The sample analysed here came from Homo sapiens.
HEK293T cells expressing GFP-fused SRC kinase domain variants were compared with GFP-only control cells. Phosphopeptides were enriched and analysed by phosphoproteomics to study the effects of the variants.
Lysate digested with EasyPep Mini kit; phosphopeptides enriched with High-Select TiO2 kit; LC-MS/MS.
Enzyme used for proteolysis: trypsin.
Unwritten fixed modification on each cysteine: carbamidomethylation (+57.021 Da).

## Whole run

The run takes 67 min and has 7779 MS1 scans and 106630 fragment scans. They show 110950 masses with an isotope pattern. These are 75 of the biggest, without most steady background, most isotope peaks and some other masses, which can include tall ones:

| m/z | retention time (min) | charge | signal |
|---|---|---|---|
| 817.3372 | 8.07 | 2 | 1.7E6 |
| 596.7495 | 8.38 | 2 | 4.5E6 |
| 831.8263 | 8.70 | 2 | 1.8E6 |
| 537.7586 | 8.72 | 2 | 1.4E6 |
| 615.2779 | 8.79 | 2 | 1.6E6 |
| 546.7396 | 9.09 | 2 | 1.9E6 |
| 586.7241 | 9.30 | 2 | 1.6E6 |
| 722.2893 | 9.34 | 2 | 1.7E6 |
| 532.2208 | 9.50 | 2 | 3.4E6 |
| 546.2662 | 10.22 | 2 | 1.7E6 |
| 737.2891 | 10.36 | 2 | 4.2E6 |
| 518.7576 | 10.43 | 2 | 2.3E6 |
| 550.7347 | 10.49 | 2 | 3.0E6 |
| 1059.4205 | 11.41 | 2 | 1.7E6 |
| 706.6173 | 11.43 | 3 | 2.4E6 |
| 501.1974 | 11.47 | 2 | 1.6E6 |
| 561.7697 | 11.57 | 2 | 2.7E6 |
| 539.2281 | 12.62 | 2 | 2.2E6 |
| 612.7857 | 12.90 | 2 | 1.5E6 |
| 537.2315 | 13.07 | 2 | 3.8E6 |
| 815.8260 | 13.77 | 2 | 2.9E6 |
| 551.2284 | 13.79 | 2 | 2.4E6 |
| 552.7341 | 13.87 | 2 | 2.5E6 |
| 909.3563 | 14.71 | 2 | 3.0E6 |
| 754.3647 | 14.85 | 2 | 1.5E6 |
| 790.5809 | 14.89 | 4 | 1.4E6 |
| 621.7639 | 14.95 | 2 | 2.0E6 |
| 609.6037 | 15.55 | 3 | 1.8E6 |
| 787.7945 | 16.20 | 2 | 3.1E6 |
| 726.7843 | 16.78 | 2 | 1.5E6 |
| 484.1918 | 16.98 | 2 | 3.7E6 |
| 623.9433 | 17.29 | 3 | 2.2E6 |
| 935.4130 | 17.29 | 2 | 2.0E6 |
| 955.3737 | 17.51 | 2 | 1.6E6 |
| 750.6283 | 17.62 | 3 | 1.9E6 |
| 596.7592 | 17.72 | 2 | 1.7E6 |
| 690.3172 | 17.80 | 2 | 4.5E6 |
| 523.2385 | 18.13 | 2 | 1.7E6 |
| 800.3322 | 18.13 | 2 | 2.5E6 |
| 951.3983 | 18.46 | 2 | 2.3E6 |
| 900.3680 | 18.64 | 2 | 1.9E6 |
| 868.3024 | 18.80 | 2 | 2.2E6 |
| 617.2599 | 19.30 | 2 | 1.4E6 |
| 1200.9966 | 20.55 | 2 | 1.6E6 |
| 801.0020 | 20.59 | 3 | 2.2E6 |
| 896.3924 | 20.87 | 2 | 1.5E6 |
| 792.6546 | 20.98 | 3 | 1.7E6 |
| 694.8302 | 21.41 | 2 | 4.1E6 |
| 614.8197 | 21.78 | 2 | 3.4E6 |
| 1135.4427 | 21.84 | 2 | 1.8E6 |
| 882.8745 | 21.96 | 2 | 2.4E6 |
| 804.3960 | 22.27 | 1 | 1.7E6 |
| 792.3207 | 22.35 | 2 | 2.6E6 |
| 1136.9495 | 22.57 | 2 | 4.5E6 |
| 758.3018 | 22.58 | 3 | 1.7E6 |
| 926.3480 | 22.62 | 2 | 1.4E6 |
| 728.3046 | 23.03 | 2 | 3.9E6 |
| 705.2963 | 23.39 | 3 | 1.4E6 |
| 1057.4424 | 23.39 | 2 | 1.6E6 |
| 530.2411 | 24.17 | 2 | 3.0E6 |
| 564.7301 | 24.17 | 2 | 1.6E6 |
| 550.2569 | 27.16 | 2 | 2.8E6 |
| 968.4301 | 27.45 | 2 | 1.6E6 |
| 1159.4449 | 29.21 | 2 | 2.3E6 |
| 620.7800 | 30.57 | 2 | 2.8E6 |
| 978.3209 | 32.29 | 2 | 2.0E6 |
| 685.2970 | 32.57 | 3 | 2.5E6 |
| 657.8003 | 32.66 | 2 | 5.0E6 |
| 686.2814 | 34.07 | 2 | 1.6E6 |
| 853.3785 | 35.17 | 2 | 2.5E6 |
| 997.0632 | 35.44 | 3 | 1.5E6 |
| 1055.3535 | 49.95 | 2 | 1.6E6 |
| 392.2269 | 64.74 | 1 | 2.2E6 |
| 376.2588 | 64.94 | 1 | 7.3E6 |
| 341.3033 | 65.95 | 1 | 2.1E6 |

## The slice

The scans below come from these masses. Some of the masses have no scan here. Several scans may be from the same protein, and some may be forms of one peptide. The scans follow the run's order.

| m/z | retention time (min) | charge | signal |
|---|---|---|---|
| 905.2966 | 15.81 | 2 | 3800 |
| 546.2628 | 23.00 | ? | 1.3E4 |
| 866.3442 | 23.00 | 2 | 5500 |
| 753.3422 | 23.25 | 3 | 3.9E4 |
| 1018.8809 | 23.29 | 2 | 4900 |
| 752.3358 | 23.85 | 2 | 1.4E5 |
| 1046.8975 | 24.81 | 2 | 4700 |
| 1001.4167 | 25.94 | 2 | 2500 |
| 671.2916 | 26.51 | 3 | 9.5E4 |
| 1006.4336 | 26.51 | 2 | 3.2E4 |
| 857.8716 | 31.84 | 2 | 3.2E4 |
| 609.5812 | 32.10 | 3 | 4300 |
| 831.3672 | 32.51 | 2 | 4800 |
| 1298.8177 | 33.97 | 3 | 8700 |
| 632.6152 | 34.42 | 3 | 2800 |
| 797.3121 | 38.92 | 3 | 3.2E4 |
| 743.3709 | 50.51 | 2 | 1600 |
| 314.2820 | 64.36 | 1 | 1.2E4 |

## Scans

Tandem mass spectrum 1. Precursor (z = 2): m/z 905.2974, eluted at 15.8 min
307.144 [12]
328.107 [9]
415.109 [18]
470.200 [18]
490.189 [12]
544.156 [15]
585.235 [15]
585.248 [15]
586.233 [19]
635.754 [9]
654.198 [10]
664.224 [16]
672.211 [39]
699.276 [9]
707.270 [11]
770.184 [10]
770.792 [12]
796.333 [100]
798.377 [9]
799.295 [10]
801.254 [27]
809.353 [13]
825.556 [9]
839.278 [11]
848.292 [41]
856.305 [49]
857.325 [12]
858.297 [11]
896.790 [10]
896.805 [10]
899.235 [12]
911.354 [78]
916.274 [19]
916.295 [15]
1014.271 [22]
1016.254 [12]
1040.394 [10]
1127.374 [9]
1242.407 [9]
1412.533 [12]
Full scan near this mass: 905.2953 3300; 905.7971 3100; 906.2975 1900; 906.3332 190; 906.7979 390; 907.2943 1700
Best match: S(ph)DDDEQEDPNDYCK
Chance of being right: 0.99
Fragment matches:
* 307.144 = y2
* 470.200 = y3
* 585.235 = y4
* 699.276 = y5
* 796.333 = y6
* 911.354 = y7
* 1040.394 = y8
* 1412.533 = y11
* 770.184 = b6
* 899.235 = b7
* 1014.271 = b8
* 415.109 = b4-H3PO4
* 544.156 = b5-H3PO4
* 672.211 = b6-H3PO4
* 801.254 = b7-H3PO4
* 916.274 = b8-H3PO4
* 1127.374 = b10-H3PO4
* 1242.407 = b11-H3PO4
* 856.305 = precursor-H3PO4 2+
* 896.790 = precursor-NH3 2+

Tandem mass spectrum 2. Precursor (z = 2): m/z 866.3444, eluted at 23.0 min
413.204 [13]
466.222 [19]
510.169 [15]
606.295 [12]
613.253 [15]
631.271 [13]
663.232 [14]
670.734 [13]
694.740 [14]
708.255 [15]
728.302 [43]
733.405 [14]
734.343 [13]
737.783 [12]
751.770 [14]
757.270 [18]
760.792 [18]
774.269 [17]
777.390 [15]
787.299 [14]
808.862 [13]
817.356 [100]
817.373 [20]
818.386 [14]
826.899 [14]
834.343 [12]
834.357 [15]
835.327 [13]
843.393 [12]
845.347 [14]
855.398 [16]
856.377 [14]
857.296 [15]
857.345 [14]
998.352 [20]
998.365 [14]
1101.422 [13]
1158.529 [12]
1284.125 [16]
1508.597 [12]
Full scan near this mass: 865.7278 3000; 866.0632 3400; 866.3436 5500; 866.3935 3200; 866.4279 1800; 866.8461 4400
Best match: no reliable match

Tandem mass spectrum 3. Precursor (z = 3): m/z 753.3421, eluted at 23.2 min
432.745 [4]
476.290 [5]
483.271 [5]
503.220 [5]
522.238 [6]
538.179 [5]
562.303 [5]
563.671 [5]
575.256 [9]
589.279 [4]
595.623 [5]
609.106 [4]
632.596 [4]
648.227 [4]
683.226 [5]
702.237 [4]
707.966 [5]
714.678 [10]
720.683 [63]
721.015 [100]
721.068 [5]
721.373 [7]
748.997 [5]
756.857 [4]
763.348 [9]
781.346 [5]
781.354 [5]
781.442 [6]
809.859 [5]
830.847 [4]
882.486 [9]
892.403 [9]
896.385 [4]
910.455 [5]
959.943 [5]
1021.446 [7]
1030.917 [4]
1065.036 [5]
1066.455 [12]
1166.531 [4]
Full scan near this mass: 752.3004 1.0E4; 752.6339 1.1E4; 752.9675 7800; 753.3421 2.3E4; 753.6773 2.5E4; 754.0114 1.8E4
Best match: KLEEVLS(ph)TEGAEEN(deam)GNSDKK
Chance of being right: 0.60
Competing matches: KLEEVLS(ph)TEGAEENGN(deam)SDKK (0.05)
Fragment matches under the best match:
* 892.403 = y8
* 1021.446 = y9
* 575.256 = y11 2+
* 1166.531 = b10
* 781.354 = y15-H3PO4 2+
* 781.442 = b7-H3PO4
* 756.857 = b14-H3PO4 2+
* 720.683 = precursor-H3PO4 3+
* 721.015 = precursor-H3PO4 3+ iso1

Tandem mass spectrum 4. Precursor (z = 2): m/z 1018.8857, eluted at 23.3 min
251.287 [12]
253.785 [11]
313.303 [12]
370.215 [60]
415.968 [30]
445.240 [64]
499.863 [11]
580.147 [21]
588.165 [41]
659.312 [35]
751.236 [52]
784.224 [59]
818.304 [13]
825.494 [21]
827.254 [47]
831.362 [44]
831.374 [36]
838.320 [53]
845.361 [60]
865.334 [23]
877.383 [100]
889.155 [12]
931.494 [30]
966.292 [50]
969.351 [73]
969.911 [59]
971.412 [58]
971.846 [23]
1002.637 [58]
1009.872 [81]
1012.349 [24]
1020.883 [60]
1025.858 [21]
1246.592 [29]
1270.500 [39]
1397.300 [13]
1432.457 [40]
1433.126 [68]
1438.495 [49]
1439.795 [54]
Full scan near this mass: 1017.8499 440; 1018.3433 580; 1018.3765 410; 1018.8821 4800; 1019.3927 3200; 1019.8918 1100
Best match: AYADSY(ph)YYEDGDQPGSR
Chance of being right: 0.30
Competing matches: AY(ph)ADSYYYEDGDQPGSR (0.20)
Fragment matches under the best match:
* 659.312 = y6
* 831.362 = y8
* 751.236 = b6
* 969.911 = precursor-H3PO4 2+
* 1009.872 = precursor-H2O 2+

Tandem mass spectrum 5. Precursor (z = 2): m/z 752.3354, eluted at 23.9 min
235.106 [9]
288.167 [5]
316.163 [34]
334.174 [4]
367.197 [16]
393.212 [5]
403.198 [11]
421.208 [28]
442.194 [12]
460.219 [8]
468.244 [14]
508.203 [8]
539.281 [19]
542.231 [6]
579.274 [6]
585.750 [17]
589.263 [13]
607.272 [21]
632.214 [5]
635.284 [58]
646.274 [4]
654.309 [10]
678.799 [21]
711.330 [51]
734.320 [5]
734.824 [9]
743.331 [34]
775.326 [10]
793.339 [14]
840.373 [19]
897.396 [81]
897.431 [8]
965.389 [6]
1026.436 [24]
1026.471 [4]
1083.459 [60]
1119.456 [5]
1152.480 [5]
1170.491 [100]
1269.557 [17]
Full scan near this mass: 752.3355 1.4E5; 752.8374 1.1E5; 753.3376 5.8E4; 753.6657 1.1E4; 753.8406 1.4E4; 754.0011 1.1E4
Best match: FSVSGEGEGDATYGK
Chance of being right: 0.99
Fragment matches:
* 367.197 = y3
* 468.244 = y4
* 539.281 = y5
* 654.309 = y6
* 711.330 = y7
* 840.373 = y8
* 897.396 = y9
* 1026.436 = y10
* 1083.459 = y11
* 542.231 = y11 2+
* 1170.491 = y12
* 585.750 = y12 2+
* 1269.557 = y13
* 635.284 = y13 2+
* 678.799 = y14 2+
* 235.106 = b2
* 334.174 = b3
* 421.208 = b4
* 607.272 = b6
* 793.339 = b8
* 965.389 = b10
* 1152.480 = y12-H2O
* 316.163 = b3-H2O
* 403.198 = b4-H2O
* 460.219 = b5-H2O
* 589.263 = b6-H2O
* 775.326 = b8-H2O
* 1119.456 = b12-H2O
* 393.212 = a4
* 579.274 = a6
* 743.331 = precursor-H2O 2+

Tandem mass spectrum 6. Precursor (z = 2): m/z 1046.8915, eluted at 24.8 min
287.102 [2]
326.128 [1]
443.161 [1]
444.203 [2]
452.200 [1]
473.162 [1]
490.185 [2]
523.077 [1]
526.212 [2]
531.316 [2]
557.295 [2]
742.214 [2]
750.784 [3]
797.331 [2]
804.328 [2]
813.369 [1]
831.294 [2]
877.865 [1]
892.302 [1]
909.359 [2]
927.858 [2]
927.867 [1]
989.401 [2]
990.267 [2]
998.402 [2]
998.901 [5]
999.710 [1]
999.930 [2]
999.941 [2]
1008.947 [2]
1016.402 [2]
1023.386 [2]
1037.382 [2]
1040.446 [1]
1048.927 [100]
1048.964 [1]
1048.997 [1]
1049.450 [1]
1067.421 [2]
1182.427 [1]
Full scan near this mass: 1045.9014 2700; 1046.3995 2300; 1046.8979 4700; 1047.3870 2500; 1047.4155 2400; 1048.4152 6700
Best match: ILGS(ph)DDDEQEDPNDYCK
Chance of being right: 0.35
Competing matches: ILGSDDDEQEDPNDY(ph)CK (0.15)
Fragment matches under the best match:
* 1182.427 = b10
* 452.200 = y3-H2O
* 1023.386 = y8-NH3

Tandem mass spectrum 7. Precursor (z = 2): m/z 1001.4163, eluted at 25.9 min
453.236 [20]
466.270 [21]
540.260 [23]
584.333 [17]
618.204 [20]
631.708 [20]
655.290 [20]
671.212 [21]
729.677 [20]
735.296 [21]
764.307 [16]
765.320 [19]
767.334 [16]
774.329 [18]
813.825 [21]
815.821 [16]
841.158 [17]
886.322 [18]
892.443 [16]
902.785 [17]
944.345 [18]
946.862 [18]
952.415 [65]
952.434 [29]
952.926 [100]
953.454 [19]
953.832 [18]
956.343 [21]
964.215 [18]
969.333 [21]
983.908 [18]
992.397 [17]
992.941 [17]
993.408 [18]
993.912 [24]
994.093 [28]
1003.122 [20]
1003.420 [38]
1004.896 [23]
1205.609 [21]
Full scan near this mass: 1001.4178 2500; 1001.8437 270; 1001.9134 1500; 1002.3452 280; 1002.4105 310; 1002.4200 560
Best match: LEEVLS(ph)TEGAEEN(deam)GNSDK
Chance of being right: 0.40
Competing matches: LEEVLS(ph)TEGAEENGN(deam)SDK (0.05)
Fragment matches under the best match:
* 764.307 = y7
* 815.821 = y15 2+
* 584.333 = b5
* 453.236 = b4-H2O
* 952.415 = precursor-H3PO4 2+
* 992.397 = precursor-H2O 2+

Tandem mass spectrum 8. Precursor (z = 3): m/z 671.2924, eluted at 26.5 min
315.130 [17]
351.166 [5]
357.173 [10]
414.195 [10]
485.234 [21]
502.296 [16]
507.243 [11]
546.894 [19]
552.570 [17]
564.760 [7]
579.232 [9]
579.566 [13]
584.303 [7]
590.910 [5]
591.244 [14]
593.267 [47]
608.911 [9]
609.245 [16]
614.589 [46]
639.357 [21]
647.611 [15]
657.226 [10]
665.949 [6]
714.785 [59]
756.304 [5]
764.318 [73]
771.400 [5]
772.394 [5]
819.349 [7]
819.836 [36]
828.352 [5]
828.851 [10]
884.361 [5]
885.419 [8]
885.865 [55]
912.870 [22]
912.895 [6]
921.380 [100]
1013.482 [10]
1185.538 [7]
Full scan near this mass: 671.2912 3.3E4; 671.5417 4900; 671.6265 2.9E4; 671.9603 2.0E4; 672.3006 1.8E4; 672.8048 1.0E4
Best match: AVADQVY(ph)GDQDMHEVVR
Chance of being right: 0.99
Fragment matches:
* 502.296 = y4
* 639.357 = y5
* 885.419 = y7
* 1013.482 = y8
* 507.243 = y8 2+
* 564.760 = y9 2+
* 1185.538 = y10
* 593.267 = y10 2+
* 714.785 = y11 2+
* 764.318 = y12 2+
* 828.352 = y13 2+
* 885.865 = y14 2+
* 590.910 = y14 3+
* 921.380 = y15 2+
* 614.589 = y15 3+
* 647.611 = y16 3+
* 357.173 = b4
* 485.234 = b5
* 584.303 = b6
* 884.361 = b8
* 819.349 = y13-H2O 2+
* 819.836 = y13-NH3 2+
* 912.870 = y15-NH3 2+
* 315.130 = int ADQ
* 414.195 = int VADQ
* 828.851 = y13 2+ iso1

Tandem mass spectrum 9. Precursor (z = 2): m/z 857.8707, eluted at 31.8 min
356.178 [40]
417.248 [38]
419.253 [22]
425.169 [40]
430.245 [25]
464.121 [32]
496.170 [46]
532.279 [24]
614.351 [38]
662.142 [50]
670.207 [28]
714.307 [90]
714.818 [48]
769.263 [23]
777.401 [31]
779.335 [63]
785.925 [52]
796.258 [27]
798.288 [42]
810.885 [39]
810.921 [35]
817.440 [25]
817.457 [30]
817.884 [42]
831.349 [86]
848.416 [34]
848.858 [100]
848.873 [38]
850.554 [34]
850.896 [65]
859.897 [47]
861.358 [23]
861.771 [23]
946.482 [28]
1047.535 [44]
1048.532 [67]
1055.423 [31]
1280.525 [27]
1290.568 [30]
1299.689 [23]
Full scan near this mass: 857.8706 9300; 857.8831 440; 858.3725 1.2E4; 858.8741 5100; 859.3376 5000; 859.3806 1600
Best match: SAEHY(ph)TETALDEIR
Chance of being right: 0.98
Fragment matches:
* 417.248 = y3
* 532.279 = y4
* 817.440 = y7
* 946.482 = y8
* 1047.535 = y9
* 1290.568 = y10
* 714.307 = y11 2+
* 769.263 = b6
* 848.858 = precursor-H2O 2+

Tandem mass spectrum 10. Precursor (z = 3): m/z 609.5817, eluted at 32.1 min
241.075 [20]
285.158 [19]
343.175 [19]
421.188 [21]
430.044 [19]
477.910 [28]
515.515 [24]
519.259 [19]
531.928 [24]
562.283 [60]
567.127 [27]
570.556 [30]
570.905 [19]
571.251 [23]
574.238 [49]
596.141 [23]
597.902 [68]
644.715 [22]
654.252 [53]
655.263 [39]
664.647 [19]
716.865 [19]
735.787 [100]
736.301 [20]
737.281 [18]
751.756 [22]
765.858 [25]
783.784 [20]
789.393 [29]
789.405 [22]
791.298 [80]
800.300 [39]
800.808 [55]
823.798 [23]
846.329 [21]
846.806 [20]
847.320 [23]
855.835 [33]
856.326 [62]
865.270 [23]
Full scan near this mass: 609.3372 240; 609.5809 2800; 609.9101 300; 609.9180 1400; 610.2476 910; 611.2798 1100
Best match: VQEYCY(ph)DNIHFMK
Chance of being right: 0.98
Fragment matches:
* 562.283 = y4
* 789.405 = y6
* 574.238 = y8 2+
* 654.252 = y9 2+
* 735.787 = y10 2+
* 800.300 = y11 2+
* 791.298 = y11-H2O 2+
* 855.835 = y12-NH3 2+
* 800.808 = y11 2+ iso1

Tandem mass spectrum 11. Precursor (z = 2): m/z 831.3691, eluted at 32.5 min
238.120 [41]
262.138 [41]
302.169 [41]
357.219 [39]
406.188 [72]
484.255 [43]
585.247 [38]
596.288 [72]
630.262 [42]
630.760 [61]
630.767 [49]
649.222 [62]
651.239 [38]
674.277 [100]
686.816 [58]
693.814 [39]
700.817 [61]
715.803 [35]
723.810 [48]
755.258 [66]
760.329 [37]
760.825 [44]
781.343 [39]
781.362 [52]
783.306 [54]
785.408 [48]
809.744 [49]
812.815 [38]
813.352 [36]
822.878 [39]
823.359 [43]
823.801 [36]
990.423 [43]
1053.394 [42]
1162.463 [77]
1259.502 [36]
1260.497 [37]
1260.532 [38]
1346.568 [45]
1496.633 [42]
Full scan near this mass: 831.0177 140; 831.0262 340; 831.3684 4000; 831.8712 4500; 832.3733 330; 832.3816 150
Best match: TLTSPGDLDIY(ph)SGDK
Chance of being right: 0.99
Fragment matches:
* 262.138 = y2
* 406.188 = y4
* 649.222 = y5
* 990.423 = y8
* 1162.463 = y10
* 1259.502 = y11
* 630.262 = y11 2+
* 1346.568 = y12
* 785.408 = b8
* 715.803 = y13-NH3 2+
* 302.169 = int LTS
* 630.760 = y11 2+ iso1
* 630.767 = y11 2+ iso1
* 1260.497 = y11 iso1

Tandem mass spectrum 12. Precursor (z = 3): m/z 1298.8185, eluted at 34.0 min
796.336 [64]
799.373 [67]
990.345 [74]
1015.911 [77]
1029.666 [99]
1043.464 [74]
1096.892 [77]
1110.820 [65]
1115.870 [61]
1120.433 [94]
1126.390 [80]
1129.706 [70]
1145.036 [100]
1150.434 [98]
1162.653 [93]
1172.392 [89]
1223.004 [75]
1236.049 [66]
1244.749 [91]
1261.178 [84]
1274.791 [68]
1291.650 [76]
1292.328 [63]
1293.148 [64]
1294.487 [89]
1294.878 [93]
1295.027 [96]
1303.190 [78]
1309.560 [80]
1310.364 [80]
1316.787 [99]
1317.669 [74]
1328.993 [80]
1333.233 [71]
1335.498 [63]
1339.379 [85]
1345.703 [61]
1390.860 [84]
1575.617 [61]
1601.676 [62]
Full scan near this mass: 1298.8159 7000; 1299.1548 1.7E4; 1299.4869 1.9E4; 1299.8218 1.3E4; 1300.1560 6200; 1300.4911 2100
Best match: GSAPHSES(ph)DLPEQEEEILGS(ph)DDDEQEDPNDYCK
Chance of being right: 0.10
Competing matches: GSAPHS(ph)ES(ph)DLPEQEEEILGSDDDEQEDPNDYCK (0.10); GSAPHS(ph)ESDLPEQEEEILGS(ph)DDDEQEDPNDYCK (0.10); GS(ph)APHSES(ph)DLPEQEEEILGSDDDEQEDPNDYCK (0.10)
Fragment matches under the best match:
* 796.336 = y6
* 990.345 = y16 2+
* 1150.434 = y9-H2O
* 1293.148 = precursor-NH3 3+

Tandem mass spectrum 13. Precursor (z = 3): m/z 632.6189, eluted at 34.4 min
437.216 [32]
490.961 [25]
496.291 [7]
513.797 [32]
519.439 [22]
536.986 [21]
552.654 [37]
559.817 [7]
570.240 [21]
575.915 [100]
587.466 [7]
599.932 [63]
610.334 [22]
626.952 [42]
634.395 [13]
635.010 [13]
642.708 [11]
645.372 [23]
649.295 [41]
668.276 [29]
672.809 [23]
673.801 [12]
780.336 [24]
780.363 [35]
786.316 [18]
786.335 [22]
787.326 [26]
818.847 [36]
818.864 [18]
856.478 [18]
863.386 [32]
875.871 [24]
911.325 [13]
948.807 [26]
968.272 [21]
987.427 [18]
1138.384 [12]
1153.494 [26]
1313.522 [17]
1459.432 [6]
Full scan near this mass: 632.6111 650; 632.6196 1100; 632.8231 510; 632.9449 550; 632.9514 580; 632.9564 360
Best match: VAHEDPMY(ph)DIIRDNK
Chance of being right: 0.90
Fragment matches:
* 645.372 = y5
* 672.809 = y10 2+
* 575.915 = y13 3+
* 437.216 = b4
* 649.295 = b6
* 780.336 = b7
* 1138.384 = b9
* 786.335 = y12-NH3 2+
* 626.952 = precursor-NH3 3+

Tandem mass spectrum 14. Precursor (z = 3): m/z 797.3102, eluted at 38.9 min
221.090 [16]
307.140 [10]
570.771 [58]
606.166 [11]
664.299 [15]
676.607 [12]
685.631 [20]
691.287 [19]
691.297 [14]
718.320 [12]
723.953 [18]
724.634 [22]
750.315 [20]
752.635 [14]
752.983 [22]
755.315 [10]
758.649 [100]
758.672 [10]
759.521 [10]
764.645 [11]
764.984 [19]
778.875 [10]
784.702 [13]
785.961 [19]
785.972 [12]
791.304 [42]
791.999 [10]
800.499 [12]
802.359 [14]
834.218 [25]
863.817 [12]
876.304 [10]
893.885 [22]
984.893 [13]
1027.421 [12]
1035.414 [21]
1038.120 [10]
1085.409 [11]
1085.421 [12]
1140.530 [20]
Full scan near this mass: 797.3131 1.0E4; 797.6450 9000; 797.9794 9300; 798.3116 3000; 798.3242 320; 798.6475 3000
Best match: GYTS(ph)DDDTWEPEIHLEDCK
Chance of being right: 0.45
Competing matches: GYT(ph)SDDDTWEPEIHLEDCK (0.25); GY(ph)TSDDDTWEPEIHLEDCK (0.15)
Fragment matches under the best match:
* 307.140 = y2
* 664.299 = y5
* 1140.530 = y9
* 570.771 = y9 2+
* 893.885 = y14 2+
* 1085.421 = y17 2+
* 723.953 = y17 3+
* 221.090 = b2
* 834.218 = b7
* 863.817 = b14 2+
* 984.893 = b16 2+
* 764.645 = precursor-H3PO4 3+
* 791.304 = precursor-H2O 3+
* 764.984 = precursor-H3PO4 3+ iso1

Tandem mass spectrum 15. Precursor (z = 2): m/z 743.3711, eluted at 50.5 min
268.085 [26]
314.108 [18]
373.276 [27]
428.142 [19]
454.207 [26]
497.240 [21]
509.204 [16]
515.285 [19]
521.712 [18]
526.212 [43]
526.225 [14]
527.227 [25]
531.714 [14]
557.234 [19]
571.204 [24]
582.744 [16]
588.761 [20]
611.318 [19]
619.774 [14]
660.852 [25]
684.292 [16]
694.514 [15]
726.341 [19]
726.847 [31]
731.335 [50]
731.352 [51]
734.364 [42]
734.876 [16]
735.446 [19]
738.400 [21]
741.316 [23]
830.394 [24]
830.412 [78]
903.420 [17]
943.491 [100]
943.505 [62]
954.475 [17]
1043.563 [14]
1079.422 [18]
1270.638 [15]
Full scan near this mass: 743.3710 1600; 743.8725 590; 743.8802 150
Best match: QSNNVLVY(ph)DLLK
Chance of being right: 0.90
Fragment matches:
* 373.276 = y3
* 731.335 = y5
* 830.412 = y6
* 943.491 = y7
* 1270.638 = y10
* 526.225 = b5-NH3
* 734.364 = precursor-H2O 2+

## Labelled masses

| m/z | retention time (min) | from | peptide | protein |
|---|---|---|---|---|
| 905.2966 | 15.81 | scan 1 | S(ph)DDDEQEDPNDYCK | SRPK1 |
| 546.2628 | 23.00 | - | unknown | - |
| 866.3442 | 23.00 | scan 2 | unknown | - |
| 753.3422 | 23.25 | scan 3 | KLEEVLS(ph)TEGAEEN(deam)GNSDKK (uncertain) | PPM1G, if the peptide is right |
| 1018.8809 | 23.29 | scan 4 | AYADSY(ph)YYEDGDQPGSR (only a guess) | CCDC50, if the peptide is right |
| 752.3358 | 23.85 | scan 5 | FSVSGEGEGDATYGK | GFP |
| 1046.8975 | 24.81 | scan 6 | ILGS(ph)DDDEQEDPNDYCK (only a guess) | SRPK1, if the peptide is right |
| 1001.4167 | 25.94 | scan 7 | LEEVLS(ph)TEGAEEN(deam)GNSDK (only a guess) | PPM1G, if the peptide is right |
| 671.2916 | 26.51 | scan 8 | AVADQVY(ph)GDQDMHEVVR | OTUD5 |
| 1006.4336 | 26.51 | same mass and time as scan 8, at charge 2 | AVADQVY(ph)GDQDMHEVVR | OTUD5 |
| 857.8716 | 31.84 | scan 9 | SAEHY(ph)TETALDEIR | SRPK1 |
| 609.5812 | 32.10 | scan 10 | VQEYCY(ph)DNIHFMK | BZW2 |
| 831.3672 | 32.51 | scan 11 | TLTSPGDLDIY(ph)SGDK | CCDC138 |
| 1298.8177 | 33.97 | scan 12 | GSAPHSES(ph)DLPEQEEEILGS(ph)DDDEQEDPNDYCK (only a guess) | SRPK1, if the peptide is right |
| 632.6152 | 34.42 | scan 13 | VAHEDPMY(ph)DIIRDNK | RP9 |
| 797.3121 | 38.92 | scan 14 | GYTS(ph)DDDTWEPEIHLEDCK (site uncertain) | MPHOSPH8 |
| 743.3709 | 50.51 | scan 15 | QSNNVLVY(ph)DLLK | MPHOSPH8 |
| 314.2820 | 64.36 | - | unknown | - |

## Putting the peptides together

- Scans 1 and 9: 2 peptides of SRSF protein kinase 1 (SRPK1, Q96SB4). These scans cover residues 51-64 and 113-126 of its 655 residues. Scans 6 and 12 may belong here too.
- Scans 14 and 15: 2 peptides of M-phase phosphoprotein 8 (MPHOSPH8, Q99549). These scans cover residues 82-100 and 709-720 of its 860 residues.